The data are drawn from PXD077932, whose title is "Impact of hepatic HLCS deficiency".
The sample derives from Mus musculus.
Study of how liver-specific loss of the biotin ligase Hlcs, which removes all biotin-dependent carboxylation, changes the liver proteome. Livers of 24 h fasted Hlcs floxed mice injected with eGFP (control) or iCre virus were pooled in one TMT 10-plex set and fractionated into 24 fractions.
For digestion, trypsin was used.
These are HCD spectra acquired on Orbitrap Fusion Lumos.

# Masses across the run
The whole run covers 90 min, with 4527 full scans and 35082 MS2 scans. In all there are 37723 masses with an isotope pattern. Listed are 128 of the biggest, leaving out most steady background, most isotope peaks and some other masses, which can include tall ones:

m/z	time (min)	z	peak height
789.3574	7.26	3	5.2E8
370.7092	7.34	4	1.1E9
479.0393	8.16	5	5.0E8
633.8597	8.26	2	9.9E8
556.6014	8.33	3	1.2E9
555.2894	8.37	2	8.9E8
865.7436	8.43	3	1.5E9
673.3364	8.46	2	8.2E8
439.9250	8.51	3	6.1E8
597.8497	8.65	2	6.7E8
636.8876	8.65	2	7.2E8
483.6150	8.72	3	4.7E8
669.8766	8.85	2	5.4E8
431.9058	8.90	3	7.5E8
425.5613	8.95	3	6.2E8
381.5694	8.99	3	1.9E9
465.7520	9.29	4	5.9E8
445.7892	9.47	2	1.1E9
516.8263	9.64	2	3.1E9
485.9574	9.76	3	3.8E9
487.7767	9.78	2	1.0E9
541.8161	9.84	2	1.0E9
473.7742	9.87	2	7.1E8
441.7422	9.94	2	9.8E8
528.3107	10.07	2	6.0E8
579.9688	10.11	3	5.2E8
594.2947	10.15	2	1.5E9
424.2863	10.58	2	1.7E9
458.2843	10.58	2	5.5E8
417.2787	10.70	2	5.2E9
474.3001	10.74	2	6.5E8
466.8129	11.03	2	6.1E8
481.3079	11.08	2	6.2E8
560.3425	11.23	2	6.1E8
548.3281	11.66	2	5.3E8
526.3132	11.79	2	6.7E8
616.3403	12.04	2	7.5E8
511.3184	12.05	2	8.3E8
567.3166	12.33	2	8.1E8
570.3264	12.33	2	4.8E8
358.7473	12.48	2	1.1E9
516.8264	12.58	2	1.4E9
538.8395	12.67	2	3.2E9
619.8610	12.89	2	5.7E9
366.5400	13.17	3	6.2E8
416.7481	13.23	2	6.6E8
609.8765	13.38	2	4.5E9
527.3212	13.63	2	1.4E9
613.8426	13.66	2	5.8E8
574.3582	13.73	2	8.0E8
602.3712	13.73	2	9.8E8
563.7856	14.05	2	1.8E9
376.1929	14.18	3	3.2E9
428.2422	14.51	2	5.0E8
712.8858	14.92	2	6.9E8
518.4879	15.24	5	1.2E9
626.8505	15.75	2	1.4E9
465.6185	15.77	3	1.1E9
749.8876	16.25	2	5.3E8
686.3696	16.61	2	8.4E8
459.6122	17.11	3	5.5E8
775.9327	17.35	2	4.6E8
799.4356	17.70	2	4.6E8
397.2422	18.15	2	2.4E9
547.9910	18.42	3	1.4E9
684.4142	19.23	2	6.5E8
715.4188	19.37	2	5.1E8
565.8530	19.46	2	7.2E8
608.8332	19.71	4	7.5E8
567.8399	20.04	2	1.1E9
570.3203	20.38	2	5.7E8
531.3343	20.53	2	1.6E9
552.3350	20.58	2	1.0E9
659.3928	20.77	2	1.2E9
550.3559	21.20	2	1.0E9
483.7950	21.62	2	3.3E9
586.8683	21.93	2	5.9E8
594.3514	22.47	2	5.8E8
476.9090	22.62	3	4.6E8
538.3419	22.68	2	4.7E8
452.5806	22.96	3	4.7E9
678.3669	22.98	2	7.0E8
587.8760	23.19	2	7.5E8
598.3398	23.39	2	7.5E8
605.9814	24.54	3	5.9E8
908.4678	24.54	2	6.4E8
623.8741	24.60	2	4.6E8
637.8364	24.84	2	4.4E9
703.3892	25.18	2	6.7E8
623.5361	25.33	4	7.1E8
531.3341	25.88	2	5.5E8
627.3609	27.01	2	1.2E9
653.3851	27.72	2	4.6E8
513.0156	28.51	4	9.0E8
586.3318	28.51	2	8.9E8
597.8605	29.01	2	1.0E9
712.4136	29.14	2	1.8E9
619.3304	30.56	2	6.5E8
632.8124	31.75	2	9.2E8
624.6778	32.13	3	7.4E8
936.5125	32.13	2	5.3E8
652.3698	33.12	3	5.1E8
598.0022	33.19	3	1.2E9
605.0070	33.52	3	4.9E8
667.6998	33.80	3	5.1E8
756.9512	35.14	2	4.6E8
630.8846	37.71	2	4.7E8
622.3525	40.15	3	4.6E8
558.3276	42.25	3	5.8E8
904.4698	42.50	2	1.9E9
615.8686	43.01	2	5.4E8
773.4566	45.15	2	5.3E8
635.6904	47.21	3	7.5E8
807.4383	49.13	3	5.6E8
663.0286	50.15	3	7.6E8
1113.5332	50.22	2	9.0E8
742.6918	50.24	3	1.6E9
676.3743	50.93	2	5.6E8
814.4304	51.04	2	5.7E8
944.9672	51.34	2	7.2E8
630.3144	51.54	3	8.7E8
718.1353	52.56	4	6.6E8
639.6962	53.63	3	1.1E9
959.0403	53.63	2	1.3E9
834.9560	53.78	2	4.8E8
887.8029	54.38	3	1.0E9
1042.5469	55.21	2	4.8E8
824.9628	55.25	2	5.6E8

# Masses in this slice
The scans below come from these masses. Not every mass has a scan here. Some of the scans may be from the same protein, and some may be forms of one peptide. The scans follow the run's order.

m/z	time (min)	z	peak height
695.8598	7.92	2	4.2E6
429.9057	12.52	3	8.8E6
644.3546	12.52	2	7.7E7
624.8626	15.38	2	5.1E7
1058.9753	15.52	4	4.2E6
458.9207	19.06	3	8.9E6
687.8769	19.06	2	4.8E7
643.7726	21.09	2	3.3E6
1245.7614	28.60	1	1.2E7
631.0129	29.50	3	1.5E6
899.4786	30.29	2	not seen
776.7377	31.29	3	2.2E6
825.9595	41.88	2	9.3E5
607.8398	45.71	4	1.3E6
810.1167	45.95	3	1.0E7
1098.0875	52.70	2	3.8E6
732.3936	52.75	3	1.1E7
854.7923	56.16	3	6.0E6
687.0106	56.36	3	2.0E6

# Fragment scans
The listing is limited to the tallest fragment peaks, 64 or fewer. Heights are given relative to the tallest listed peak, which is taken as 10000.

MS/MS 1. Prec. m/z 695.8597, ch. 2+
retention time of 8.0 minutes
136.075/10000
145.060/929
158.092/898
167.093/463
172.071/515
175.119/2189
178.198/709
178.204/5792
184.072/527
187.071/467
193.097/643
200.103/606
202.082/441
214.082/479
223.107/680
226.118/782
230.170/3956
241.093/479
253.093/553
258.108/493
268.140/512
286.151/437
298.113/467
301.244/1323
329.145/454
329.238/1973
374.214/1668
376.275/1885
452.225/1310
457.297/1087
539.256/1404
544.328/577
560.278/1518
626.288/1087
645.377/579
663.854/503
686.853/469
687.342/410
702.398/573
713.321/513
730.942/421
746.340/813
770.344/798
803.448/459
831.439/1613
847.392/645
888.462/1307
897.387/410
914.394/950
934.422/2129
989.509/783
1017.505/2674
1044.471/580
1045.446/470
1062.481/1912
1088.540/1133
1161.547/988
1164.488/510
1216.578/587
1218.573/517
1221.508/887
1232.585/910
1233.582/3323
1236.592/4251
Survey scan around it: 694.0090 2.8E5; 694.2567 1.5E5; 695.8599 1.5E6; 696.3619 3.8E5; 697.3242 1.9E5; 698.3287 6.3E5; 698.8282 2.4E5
Fragment assignments: {"y1": 175.12, "y3": 374.21, "y5": 560.28, "y7": 746.34, "y8": 847.39, "y9": 934.42, "y10": 1062.48, "b1": 329.24, "b2": 457.30, "b3": 544.33, "b4": 645.38, "b5": 702.40, "b6": 831.44, "b7": 888.46, "b8": 1017.51, "b9": 1088.54, "y1-NH3": 158.09, "y2-NH3": 286.15, "y10-H2O": 1044.47, "y10-NH3": 1045.45, "a1": 301.24, "a6": 803.45, "a8": 989.51, "parent-H2O^2": 686.85, "parent-NH3^2": 687.34, "internal-GEA": 258.11, "internal-EAQ": 329.15, "tag ion": 230.17}
Likeliest peptide: [+229.1629]-VQSTGEGEAQR
Probability correct: 0.99
From: Protein FAM91A1 (Fam91a1, Q3UVG3)

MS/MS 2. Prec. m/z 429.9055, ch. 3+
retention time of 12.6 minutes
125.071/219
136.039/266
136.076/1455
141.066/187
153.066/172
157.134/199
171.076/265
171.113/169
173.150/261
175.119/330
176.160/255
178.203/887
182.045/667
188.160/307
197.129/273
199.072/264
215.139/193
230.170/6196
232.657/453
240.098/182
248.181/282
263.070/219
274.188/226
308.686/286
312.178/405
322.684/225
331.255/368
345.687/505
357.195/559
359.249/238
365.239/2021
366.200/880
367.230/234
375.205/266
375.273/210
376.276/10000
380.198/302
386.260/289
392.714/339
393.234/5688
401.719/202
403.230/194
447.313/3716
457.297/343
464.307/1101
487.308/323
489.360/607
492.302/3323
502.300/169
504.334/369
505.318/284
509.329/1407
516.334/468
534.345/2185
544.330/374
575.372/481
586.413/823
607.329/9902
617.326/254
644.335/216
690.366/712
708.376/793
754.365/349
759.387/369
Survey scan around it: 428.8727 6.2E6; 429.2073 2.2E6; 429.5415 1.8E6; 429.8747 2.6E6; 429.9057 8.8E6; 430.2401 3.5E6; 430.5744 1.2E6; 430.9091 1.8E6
Fragment assignments: {"y1": 376.28, "y2": 447.31, "y3": 534.35, "b1": 393.23, "b2": 492.30, "b3": 607.33, "b4": 754.37, "y1-NH3": 359.25, "y3-H2O": 516.33, "b4-CH4SO": 690.37, "a1": 365.24, "a2": 464.31, "internal-DM[+15.9949]": 263.07, "imm. Y": 136.08, "tag ion": 230.17}
Likeliest peptide: [+229.1629]-YVDM[+15.9949]SAK[+229.1629]
Probability correct: 0.99
From: ATP synthase peripheral stalk subunit OSCP, mitochondrial (Atp5po, Q9DB20)

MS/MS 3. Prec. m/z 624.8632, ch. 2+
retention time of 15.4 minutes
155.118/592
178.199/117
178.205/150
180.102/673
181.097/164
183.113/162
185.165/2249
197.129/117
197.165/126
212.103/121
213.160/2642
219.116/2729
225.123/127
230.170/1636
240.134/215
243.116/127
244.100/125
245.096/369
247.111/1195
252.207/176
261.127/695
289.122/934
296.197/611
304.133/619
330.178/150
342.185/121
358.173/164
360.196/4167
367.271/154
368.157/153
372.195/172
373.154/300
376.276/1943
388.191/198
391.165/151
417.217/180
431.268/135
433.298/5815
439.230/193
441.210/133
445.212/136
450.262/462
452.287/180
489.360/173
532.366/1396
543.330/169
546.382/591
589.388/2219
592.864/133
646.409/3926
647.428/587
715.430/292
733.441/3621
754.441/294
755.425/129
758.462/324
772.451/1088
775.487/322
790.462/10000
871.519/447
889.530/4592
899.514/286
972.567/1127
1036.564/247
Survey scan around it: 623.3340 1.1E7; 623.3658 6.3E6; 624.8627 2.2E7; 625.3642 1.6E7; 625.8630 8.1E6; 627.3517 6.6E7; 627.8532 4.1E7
Fragment assignments: {"y1": 376.28, "y2": 433.30, "y3": 532.37, "y4": 589.39, "y5": 646.41, "y6": 733.44, "y7": 790.46, "y8": 889.53, "y9": 1036.56, "b2": 213.16, "b3": 360.20, "y6-H2O": 715.43, "y7-H2O": 772.45, "y8-H2O": 871.52, "y9-CH4SO": 972.57, "b3-CH4SO": 296.20, "b3-H2O": 342.19, "b5-CH4SO": 452.29, "a2": 185.17, "parent-CH4SO^2": 592.86, "internal-M[+15.9949]V-CO": 219.12, "internal-M[+15.9949]V": 247.11, "internal-IM[+15.9949]": 261.13, "internal-M[+15.9949]VG": 304.13, "internal-M[+15.9949]VGS": 391.17, "internal-IM[+15.9949]VG": 417.22, "tag ion": 230.17}
Likeliest peptide: VIM[+15.9949]VGSGGVGK[+229.1629]
Probability correct: 0.99
From: Ras-related protein Ral-A (Rala, P63321) (or a close relative)

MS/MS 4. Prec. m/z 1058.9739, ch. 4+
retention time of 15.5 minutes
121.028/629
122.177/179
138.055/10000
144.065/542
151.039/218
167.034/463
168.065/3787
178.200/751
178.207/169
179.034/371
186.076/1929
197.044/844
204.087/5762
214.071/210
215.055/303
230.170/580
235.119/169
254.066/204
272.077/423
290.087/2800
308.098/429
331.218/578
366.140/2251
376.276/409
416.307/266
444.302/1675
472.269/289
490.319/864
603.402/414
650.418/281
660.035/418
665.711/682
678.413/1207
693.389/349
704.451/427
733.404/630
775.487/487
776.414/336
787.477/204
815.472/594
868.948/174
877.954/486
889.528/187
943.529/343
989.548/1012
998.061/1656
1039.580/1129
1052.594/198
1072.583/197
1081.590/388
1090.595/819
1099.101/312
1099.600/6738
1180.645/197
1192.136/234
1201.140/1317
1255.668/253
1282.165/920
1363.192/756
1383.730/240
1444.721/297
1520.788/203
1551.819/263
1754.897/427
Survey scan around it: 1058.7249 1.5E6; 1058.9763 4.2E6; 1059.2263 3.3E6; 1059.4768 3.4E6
Fragment assignments: {"y1": 376.28, "y2": 490.32, "y3": 603.40, "y4": 704.45, "y5": 775.49, "y6": 889.53, "y7": 1052.59, "y8": 1180.65, "y11": 1551.82, "y11^2": 776.41, "b1": 331.22, "b2": 444.30, "b4": 678.41, "b5": 815.47, "b6": 943.53, "b6^2": 472.27, "a2": 416.31, "a4": 650.42, "a5": 787.48, "HexNAc fragment oxonium": 138.06, "HexNAc fragment oxonium": 144.07, "HexNAc-2H2O oxonium": 168.07, "HexNAc-H2O oxonium": 186.08, "HexNAc oxonium": 204.09, "NeuGc-H2O oxonium": 290.09, "NeuGc oxonium": 308.10, "HexHexNAc oxonium": 366.14, "Y0^3": 665.71, "Y1^3": 733.40, "Y0^2": 998.06, "Y1^2": 1099.60, "Y2^2": 1201.14, "Y3^2": 1282.17, "Y4^2": 1363.19, "internal-PH": 235.12, "tag ion": 230.17}
Likeliest peptide: [+229.1629]-TIPHHQYN[+2236.7623]ATINK[+229.1629] isolated at M+1
Probability correct: 0.90
From: Coagulation factor IX (F9, P16294)

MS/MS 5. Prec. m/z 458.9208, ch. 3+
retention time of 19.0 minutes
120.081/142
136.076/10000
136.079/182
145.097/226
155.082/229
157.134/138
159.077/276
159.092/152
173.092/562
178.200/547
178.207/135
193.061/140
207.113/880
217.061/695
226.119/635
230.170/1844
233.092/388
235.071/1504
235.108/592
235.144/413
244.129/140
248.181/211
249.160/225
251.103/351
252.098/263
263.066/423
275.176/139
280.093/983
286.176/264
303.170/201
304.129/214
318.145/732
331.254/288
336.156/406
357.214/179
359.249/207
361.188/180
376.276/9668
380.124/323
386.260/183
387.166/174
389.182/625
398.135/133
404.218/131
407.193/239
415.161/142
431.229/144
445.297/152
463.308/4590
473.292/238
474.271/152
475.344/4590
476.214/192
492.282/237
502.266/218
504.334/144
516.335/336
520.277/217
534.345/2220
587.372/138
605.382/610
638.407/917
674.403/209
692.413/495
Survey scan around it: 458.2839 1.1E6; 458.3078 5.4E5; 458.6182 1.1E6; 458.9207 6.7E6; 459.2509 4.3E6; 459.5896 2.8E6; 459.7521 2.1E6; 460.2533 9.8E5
Fragment assignments: {"y1": 376.28, "y2": 463.31, "y3": 534.35, "y4": 605.38, "y5": 692.41, "b2": 235.11, "b3": 336.16, "b4": 407.19, "b5": 520.28, "y1-NH3": 359.25, "y2-H2O": 445.30, "y3-H2O": 516.34, "y4-H2O": 587.37, "y5-H2O": 674.40, "b3-H2O": 318.15, "b4-H2O": 389.18, "b5-H2O": 502.27, "a2": 207.11, "a5": 492.28, "internal-AT-CO": 145.10, "internal-AT-H2O": 155.08, "internal-SA": 159.08, "internal-AT": 173.09, "internal-ATA-H2O": 226.12, "internal-YS-H2O": 233.09, "internal-ATA": 244.13, "internal-YS": 251.10, "internal-TAL": 286.18, "internal-ATAL": 357.21, "imm. Y": 136.08, "tag ion": 230.17}
Likeliest peptide: YATALYSAASK[+229.1629]
Probability correct: 0.99
From: ATP synthase peripheral stalk subunit OSCP, mitochondrial (Atp5po, Q9DB20)

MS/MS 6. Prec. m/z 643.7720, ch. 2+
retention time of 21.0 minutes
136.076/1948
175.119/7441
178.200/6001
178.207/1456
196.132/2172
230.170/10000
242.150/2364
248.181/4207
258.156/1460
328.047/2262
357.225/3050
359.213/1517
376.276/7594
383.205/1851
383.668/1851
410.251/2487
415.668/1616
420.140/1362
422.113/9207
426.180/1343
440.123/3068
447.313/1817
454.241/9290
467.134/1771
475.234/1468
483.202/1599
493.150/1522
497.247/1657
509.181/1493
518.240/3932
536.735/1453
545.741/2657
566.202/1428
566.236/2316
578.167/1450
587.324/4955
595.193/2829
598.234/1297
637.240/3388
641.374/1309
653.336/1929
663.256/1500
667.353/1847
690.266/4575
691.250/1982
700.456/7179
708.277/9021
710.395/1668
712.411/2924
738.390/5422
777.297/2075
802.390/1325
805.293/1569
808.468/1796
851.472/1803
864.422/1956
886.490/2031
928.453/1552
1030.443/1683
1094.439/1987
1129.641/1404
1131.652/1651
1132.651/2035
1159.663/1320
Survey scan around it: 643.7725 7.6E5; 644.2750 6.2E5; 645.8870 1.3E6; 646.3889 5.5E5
Fragment assignments: -
Likeliest peptide: unknown

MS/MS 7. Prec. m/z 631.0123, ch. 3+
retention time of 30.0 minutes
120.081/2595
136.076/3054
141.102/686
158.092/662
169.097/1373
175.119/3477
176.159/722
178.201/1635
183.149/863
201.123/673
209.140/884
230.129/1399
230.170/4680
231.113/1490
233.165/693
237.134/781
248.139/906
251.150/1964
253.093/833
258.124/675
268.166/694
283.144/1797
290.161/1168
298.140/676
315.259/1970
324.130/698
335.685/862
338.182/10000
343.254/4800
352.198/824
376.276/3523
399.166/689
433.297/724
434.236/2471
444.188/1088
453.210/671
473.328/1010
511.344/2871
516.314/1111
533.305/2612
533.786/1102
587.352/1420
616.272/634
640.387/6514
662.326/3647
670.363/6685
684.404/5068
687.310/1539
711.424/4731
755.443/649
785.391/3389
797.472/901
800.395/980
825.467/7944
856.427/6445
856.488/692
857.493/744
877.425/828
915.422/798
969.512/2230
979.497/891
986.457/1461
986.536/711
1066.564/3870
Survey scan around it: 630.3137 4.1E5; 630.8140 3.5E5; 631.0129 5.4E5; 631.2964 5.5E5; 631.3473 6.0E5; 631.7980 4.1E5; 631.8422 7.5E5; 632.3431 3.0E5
Fragment assignments: {"y1": 175.12, "y4": 434.24, "y5": 533.31, "y6": 670.36, "y6^2": 335.69, "y7": 785.39, "y8": 856.43, "y9": 969.51, "y10": 1066.56, "y10^2": 533.79, "b1": 343.25, "b3": 511.34, "b4": 640.39, "b5": 711.42, "b6": 825.47, "y1-NH3": 158.09, "a1": 315.26, "a6": 797.47, "internal-PA-CO": 141.10, "internal-PA": 169.10, "internal-HV-CO": 209.14, "internal-HV": 237.13, "internal-DH": 253.09, "internal-PAE": 298.14, "internal-ADH": 324.13, "tag ion": 230.17}
Likeliest peptide: [+229.1629]-IPAEANPLADHVSATR
Probability correct: 0.99
From: E3 ubiquitin-protein ligase MARCHF5 (Marchf5, Q3KNM2)

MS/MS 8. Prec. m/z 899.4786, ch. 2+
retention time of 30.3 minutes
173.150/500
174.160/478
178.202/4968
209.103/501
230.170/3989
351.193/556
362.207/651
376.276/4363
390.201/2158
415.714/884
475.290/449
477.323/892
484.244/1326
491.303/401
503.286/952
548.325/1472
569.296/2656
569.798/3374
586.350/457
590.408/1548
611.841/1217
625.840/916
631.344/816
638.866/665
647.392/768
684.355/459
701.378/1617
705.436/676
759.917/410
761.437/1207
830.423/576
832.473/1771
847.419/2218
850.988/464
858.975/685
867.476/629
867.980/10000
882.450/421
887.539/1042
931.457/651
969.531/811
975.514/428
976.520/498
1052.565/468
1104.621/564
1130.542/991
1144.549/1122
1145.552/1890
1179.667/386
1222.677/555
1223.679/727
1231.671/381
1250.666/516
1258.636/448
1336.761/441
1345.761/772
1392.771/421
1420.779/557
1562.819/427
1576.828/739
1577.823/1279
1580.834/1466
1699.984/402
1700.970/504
Fragment assignments: {"y1": 376.28, "y2": 477.32, "y3": 590.41, "y4": 705.44, "b1": 390.20, "b2": 503.29, "b3": 631.34, "b5": 847.42, "y6-CH4SO": 887.54, "y9-CH4SO": 1231.67, "b8-CH4SO": 1144.55, "a1": 362.21, "a2": 475.29, "parent-CH4SO^2": 867.48, "tag ion": 230.17}
Likeliest peptide: [+229.1629]-C[+57.0215]LQTDM[+15.9949]VDITK[+229.1629]
Probability correct: 0.99
From: N-acetyltransferase 8F1 (Nat8f1, Q9JIZ0)

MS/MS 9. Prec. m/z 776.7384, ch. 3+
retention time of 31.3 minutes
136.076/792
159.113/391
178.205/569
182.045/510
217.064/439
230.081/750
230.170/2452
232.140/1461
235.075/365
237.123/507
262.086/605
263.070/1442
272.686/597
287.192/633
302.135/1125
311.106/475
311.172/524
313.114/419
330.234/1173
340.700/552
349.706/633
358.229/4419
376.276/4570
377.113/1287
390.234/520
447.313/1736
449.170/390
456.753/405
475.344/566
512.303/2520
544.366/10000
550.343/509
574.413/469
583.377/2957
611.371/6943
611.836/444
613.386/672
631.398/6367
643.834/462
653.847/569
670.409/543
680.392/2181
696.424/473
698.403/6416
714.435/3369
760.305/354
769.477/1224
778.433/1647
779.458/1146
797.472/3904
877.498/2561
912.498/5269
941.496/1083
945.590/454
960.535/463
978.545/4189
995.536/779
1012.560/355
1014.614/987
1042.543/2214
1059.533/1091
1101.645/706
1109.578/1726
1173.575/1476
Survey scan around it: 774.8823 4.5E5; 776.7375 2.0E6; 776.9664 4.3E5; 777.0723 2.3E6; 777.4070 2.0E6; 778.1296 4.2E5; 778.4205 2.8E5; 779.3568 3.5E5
Fragment assignments: {"y1": 376.28, "y2": 447.31, "y3": 544.37, "y3^2": 272.69, "y4": 631.40, "y5": 778.43, "y6": 941.50, "y7": 1042.54, "b1": 287.19, "b2": 358.23, "b4": 512.30, "b5": 611.37, "b6": 698.40, "b7": 797.47, "b8": 912.50, "b9": 1059.53, "b10": 1173.58, "y4-H2O": 613.39, "y5-CH4SO": 714.44, "y6-CH4SO": 877.50, "y7-CH4SO": 978.55, "b6-H2O": 680.39, "b7-H2O": 779.46, "b9-CH4SO": 995.54, "b10-CH4SO": 1109.58, "a2": 330.23, "a5": 583.38, "a6": 670.41, "a7": 769.48, "internal-M[+15.9949]S-H2O": 217.06, "internal-M[+15.9949]S": 235.08, "internal-M[+15.9949]N": 262.09, "internal-DM[+15.9949]": 263.07, "internal-SVD": 302.14, "internal-YM[+15.9949]": 311.11, "internal-DM[+15.9949]N": 377.11, "internal-SVDM[+15.9949]": 449.17, "imm. Y": 136.08, "tag ion": 230.17}
Likeliest peptide: [+229.1629]-GAPGVSVDM[+15.9949]NITYM[+15.9949]SPAK[+229.1629]
Probability correct: 0.99
From: Acyl-coenzyme A thioesterase 13 (Acot13, Q9CQR4)

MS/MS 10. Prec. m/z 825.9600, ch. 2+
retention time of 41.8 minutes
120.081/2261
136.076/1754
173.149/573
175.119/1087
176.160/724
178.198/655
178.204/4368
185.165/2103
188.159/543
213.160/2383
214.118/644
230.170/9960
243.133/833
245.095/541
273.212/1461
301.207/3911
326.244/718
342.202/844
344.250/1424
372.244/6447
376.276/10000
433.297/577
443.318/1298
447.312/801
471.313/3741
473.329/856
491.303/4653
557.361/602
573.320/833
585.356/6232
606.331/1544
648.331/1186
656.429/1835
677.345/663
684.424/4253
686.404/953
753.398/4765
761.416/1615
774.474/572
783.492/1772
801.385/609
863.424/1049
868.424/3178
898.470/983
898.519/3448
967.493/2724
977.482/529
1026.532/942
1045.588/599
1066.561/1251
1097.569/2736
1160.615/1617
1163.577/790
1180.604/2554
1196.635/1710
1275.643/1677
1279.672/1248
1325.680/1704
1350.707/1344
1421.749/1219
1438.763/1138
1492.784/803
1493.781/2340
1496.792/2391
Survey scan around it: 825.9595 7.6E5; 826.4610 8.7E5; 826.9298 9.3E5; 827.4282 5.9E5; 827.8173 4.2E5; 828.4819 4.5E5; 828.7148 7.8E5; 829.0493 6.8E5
Fragment assignments: {"y1": 376.28, "y2": 491.30, "y3": 606.33, "y4": 753.40, "y5": 868.42, "y6": 967.49, "y7": 1066.56, "y8": 1180.60, "y9": 1279.67, "y10": 1350.71, "b1": 301.21, "b2": 372.24, "b3": 471.31, "b4": 585.36, "b5": 684.42, "b6": 783.49, "b7": 898.52, "b8": 1045.59, "b9": 1160.62, "b10": 1275.64, "y8-NH3": 1163.58, "a1": 273.21, "a2": 344.25, "a3": 443.32, "a4": 557.36, "a5": 656.43, "internal-VN": 214.12, "imm. F": 120.08, "tag ion": 230.17}
Likeliest peptide: [+229.1629]-AAVNVVDFDDK[+229.1629]
Probability correct: 0.99
From: F-box/WD repeat-containing protein 1A (Btrc, Q3ULA2) (or a close relative)

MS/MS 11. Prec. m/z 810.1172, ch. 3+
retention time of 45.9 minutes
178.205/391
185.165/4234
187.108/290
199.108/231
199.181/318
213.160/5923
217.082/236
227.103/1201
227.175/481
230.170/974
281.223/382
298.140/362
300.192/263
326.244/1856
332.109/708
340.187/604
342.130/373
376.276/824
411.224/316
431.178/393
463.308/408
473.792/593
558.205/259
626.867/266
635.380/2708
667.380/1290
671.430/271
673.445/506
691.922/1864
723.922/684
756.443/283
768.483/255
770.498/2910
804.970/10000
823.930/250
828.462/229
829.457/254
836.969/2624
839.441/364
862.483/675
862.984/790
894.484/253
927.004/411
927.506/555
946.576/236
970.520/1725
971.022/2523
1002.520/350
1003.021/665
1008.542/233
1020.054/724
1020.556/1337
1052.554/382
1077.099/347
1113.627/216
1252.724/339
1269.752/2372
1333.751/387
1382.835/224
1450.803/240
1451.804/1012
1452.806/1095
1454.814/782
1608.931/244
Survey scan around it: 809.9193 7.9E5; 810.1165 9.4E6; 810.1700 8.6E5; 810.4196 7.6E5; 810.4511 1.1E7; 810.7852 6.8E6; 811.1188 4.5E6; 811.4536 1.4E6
Fragment assignments: {"y1": 376.28, "y2": 463.31, "y4": 673.45, "y5": 770.50, "y9": 1333.75, "y9^2": 667.38, "y10^2": 723.92, "y12^2": 836.97, "y13^2": 894.48, "y15^2": 1002.52, "b2": 213.16, "b3": 326.24, "y9-CH4SO": 1269.75, "y9-CH4SO^2": 635.38, "y10-CH4SO": 1382.84, "y10-CH4SO^2": 691.92, "y12-CH4SO": 1608.93, "y12-CH4SO^2": 804.97, "y12-NH3^2": 828.46, "y13-CH4SO^2": 862.48, "y15-CH4SO^2": 970.52, "a2": 185.17, "internal-IVS": 300.19, "internal-SED": 332.11, "internal-PEL": 340.19, "internal-EDP": 342.13, "internal-VSED": 431.18, "tag ion": 230.17, "y13-CH4SO^2 iso1": 862.98, "y15-CH4SO^2 iso1": 971.02, "y15^2 iso1": 1003.02}
Likeliest peptide: VLIVSEDPELPYM[+15.9949]RPPLSK[+229.1629]
Probability correct: 0.95
From: Apoptosis-inducing factor 1, mitochondrial (Aifm1, Q9Z0X1)

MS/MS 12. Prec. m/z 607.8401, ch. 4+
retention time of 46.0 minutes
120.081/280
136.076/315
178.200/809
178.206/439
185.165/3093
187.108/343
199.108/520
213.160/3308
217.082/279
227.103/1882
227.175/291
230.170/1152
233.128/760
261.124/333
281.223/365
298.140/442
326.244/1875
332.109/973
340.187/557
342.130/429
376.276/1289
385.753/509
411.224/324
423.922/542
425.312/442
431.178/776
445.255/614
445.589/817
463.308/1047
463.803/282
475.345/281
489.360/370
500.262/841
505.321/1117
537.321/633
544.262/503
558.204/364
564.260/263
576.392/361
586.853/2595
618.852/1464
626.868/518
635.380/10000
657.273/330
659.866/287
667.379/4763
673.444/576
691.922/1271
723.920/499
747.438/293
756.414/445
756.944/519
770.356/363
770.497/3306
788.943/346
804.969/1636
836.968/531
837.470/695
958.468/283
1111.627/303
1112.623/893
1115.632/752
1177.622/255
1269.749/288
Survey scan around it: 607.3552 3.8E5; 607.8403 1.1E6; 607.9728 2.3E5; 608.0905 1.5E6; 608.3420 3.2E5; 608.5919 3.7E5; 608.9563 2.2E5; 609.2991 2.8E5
Same neutral mass as scan 11, in a different charge state and at about the same time. The peaks in common include scan 11's b3, y1, y2, y4, y5, y9^2, y10^2 and y12^2.
Fragment assignments: {"y1": 376.28, "y2": 463.31, "y3": 576.39, "y4": 673.44, "y5": 770.50, "y5^2": 385.75, "y6^2": 463.80, "y7^2": 537.32, "y8^2": 618.85, "y9^2": 667.38, "y9^3": 445.26, "y10^2": 723.92, "y12^2": 836.97, "b2": 213.16, "b3": 326.24, "b4": 425.31, "b7": 756.41, "y7-CH4SO^2": 505.32, "y8-CH4SO^2": 586.85, "y9-CH4SO": 1269.75, "y9-CH4SO^2": 635.38, "y10-CH4SO^2": 691.92, "y12-CH4SO^2": 804.97, "a2": 185.17, "internal-VS": 187.11, "internal-PE-CO": 199.11, "internal-SE": 217.08, "internal-PE": 227.10, "internal-LI": 227.18, "internal-PY-CO": 233.13, "internal-PY": 261.12, "internal-SED": 332.11, "internal-PEL": 340.19, "internal-EDP": 342.13, "internal-VSED": 431.18, "internal-PYM[+15.9949]R": 564.26, "imm. Y": 136.08, "tag ion": 230.17, "y9^3 iso1": 445.59, "y12^2 iso1": 837.47}
Likeliest peptide: VLIVSEDPELPYM[+15.9949]RPPLSK[+229.1629]
Probability correct: 0.99
From: Apoptosis-inducing factor 1, mitochondrial (Aifm1, Q9Z0X1)

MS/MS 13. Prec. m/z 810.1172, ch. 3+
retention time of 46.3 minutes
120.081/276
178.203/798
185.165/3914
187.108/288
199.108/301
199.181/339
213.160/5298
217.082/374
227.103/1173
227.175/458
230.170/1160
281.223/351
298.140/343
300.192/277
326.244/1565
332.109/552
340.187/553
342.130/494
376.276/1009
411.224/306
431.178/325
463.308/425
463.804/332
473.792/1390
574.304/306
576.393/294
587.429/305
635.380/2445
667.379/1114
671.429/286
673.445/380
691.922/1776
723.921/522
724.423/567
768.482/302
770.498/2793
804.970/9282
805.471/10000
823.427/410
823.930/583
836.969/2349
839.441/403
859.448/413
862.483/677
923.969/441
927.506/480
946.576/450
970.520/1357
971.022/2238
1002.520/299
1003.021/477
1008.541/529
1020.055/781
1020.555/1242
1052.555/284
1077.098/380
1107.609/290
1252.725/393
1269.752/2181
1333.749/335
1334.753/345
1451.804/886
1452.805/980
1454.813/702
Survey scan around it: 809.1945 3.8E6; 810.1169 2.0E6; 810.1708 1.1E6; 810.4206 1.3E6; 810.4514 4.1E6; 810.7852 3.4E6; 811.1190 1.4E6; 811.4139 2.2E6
The same precursor as scan 11 and at about the same time. The peaks in common include scan 11's y2, y4, y5, y9, y9^2, y10^2, y12^2 and y15^2.
Fragment assignments: {"y1": 376.28, "y2": 463.31, "y3": 576.39, "y4": 673.45, "y5": 770.50, "y6^2": 463.80, "y9": 1333.75, "y9^2": 667.38, "y10^2": 723.92, "y12^2": 836.97, "y15^2": 1002.52, "b2": 213.16, "b3": 326.24, "y9-CH4SO": 1269.75, "y9-CH4SO^2": 635.38, "y10-CH4SO^2": 691.92, "y12-CH4SO^2": 804.97, "y15-CH4SO^2": 970.52, "a2": 185.17, "internal-IVS": 300.19, "internal-SED": 332.11, "internal-PEL": 340.19, "internal-EDP": 342.13, "internal-VSED": 431.18, "tag ion": 230.17, "y10^2 iso1": 724.42, "y12-CH4SO^2 iso1": 805.47, "y15-CH4SO^2 iso1": 971.02, "y15^2 iso1": 1003.02, "y9 iso1": 1334.75}
Likeliest peptide: VLIVSEDPELPYM[+15.9949]RPPLSK[+229.1629]
Probability correct: 0.95
From: Apoptosis-inducing factor 1, mitochondrial (Aifm1, Q9Z0X1)

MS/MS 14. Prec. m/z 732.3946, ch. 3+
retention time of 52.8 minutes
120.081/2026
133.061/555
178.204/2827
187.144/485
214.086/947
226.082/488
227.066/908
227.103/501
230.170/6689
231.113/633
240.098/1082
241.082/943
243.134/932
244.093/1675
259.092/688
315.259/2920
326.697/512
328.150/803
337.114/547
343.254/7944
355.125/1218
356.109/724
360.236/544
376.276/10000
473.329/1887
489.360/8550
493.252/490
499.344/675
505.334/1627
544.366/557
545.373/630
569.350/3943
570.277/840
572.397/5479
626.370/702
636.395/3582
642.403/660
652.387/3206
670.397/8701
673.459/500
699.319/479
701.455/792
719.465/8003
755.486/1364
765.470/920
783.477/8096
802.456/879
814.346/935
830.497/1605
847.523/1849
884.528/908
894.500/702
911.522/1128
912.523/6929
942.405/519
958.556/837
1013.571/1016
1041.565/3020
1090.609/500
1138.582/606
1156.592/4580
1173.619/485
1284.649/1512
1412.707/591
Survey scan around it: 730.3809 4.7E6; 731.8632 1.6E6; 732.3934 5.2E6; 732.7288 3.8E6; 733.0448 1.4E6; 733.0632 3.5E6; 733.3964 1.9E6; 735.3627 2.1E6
Fragment assignments: {"y1": 376.28, "y2": 489.36, "y3": 636.40, "y5": 911.52, "b1": 343.25, "b3": 569.35, "b4": 670.40, "b5": 783.48, "b6": 912.52, "b7": 1041.57, "b8": 1156.59, "b9": 1284.65, "b10": 1412.71, "y3-CH4SO": 572.40, "y4-CH4SO": 719.47, "y5-CH4SO": 847.52, "y7-CH4SO": 1090.61, "b4-H2O": 652.39, "b5-H2O": 765.47, "b8-H2O": 1138.58, "a1": 315.26, "a4": 642.40, "a5": 755.49, "a6": 884.53, "a7": 1013.57, "internal-PE": 227.10, "internal-EE-H2O": 241.08, "internal-LE": 243.13, "internal-DQ": 244.09, "internal-EE": 259.09, "internal-PET": 328.15, "internal-PETLE": 570.28, "internal-PETLEE": 699.32, "imm. F": 120.08, "tag ion": 230.17}
Likeliest peptide: [+229.1629]-IPETLEEDQQFM[+15.9949]LK[+229.1629]
Probability correct: 0.99
From: Translocation protein SEC63 homolog (Sec63, Q8VHE0)

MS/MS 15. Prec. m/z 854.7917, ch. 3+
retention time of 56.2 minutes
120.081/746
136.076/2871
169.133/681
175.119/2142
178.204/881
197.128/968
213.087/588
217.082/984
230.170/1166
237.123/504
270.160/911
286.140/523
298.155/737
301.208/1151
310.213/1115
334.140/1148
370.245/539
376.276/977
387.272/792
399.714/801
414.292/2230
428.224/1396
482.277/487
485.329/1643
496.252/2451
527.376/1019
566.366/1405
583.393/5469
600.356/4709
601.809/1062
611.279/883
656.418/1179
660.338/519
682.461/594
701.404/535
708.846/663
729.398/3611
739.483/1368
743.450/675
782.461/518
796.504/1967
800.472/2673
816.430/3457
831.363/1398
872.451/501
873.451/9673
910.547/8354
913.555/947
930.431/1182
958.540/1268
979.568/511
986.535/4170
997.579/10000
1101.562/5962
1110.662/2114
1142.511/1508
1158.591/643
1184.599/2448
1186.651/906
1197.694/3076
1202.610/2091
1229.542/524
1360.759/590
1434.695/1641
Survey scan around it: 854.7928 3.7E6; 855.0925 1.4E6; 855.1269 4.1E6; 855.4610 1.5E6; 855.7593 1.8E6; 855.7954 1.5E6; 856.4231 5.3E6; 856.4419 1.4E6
Fragment assignments: {"y1": 175.12, "y3": 387.27, "y5": 583.39, "y6": 682.46, "y7": 739.48, "y7^2": 370.25, "y8": 796.50, "y10": 910.55, "y11": 997.58, "y12": 1110.66, "y13": 1197.69, "y14": 1360.76, "b1": 301.21, "b2": 414.29, "b3": 485.33, "b4": 600.36, "b5": 729.40, "b6": 816.43, "b7": 873.45, "b8": 986.54, "b9": 1101.56, "b10": 1202.61, "y5-NH3": 566.37, "y11-H2O": 979.57, "b10-H2O": 1184.60, "b12-H2O": 1434.70, "a5": 701.40, "a8": 958.54, "internal-VP-CO": 169.13, "internal-VP": 197.13, "internal-ES": 217.08, "internal-GLD": 286.14, "internal-PVL": 310.21, "imm. Y": 136.08, "tag ion": 230.17}
Likeliest peptide: [+229.1629]-ALADESGLDTYSLSGGGGVPVLVR
Probability correct: 0.99
From: Alpha-N-acetylglucosaminidase (Naglu, O88325)

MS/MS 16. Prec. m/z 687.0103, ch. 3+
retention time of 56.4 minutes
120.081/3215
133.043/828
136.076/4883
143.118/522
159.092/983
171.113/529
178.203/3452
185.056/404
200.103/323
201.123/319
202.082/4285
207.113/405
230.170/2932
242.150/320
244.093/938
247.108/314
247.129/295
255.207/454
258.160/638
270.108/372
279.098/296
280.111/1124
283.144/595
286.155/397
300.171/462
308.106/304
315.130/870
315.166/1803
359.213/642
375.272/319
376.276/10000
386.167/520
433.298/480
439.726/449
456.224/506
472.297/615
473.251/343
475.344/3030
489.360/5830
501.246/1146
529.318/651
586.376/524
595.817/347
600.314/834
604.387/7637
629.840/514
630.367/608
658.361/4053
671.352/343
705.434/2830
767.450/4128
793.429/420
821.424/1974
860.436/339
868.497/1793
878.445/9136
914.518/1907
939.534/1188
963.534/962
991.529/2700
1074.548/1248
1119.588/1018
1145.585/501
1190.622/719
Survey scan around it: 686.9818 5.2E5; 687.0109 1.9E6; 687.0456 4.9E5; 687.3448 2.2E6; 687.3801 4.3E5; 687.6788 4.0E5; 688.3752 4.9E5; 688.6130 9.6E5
Fragment assignments: {"y1": 376.28, "y2": 489.36, "y3": 604.39, "y4": 767.45, "y5": 914.52, "y6": 1074.55, "y7": 1145.59, "b2": 202.08, "b3": 315.17, "b4": 501.25, "b5": 600.31, "b6": 671.35, "y3-H2O": 586.38, "b2-NH3": 185.06, "a4": 473.25, "internal-VA-CO": 143.12, "internal-VA": 171.11, "internal-AGD": 244.09, "internal-WV-CO": 258.16, "internal-YD": 279.10, "internal-C[+57.0215]F-CO": 280.11, "internal-WV": 286.16, "internal-IW": 300.17, "internal-C[+57.0215]F": 308.11, "internal-AGDA": 315.13, "imm. F": 120.08, "imm. C(cam)": 133.04, "imm. Y": 136.08, "imm. W": 159.09, "tag ion": 230.17}
Likeliest peptide: SNIWVAGDAAC[+57.0215]FYDIK[+229.1629]
Probability correct: 0.99
From: Apoptosis-inducing factor 1, mitochondrial (Aifm1, Q9Z0X1)

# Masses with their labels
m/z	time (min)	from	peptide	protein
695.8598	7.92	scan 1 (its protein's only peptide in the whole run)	[+229.1629]-VQSTGEGEAQR	Fam91a1 (rests on one peptide)
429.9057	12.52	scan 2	[+229.1629]-YVDM[+15.9949]SAK[+229.1629]	Atp5po
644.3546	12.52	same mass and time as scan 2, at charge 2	[+229.1629]-YVDM[+15.9949]SAK[+229.1629]	Atp5po
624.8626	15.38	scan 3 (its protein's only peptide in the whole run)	VIM[+15.9949]VGSGGVGK[+229.1629]	Rala (or a close relative) (rests on one peptide)
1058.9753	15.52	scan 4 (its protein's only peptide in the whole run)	[+229.1629]-TIPHHQYN[+2236.7623]ATINK[+229.1629] isolated at M+1	F9 (rests on one peptide)
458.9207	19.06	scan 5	YATALYSAASK[+229.1629]	Atp5po
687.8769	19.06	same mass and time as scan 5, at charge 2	YATALYSAASK[+229.1629]	Atp5po
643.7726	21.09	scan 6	no label	-
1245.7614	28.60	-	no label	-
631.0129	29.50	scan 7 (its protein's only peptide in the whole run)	[+229.1629]-IPAEANPLADHVSATR	Marchf5 (rests on one peptide)
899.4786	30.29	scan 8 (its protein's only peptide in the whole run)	[+229.1629]-C[+57.0215]LQTDM[+15.9949]VDITK[+229.1629]	Nat8f1 (rests on one peptide)
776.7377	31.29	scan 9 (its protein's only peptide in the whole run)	[+229.1629]-GAPGVSVDM[+15.9949]NITYM[+15.9949]SPAK[+229.1629]	Acot13 (rests on one peptide)
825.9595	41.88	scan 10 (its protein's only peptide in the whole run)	[+229.1629]-AAVNVVDFDDK[+229.1629]	Btrc (or a close relative) (rests on one peptide)
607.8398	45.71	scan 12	VLIVSEDPELPYM[+15.9949]RPPLSK[+229.1629]	Aifm1
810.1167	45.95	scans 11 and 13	VLIVSEDPELPYM[+15.9949]RPPLSK[+229.1629]	Aifm1
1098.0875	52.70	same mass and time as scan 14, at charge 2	[+229.1629]-IPETLEEDQQFM[+15.9949]LK[+229.1629]	Sec63
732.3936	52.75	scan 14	[+229.1629]-IPETLEEDQQFM[+15.9949]LK[+229.1629]	Sec63
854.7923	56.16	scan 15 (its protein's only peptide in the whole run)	[+229.1629]-ALADESGLDTYSLSGGGGVPVLVR	Naglu (rests on one peptide)
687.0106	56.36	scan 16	SNIWVAGDAAC[+57.0215]FYDIK[+229.1629]	Aifm1

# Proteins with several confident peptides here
- Scans 2 and 5: 2 peptides of ATP synthase peripheral stalk subunit OSCP, mitochondrial (Atp5po, Q9DB20). These scans cover residues 41-51 and 193-199 of its 213 residues.
- Scans 11, 12, 13 and 16: 2 peptides of Apoptosis-inducing factor 1, mitochondrial (Aifm1, Q9Z0X1). These scans cover residues 158-176 and 430-445 of its 612 residues.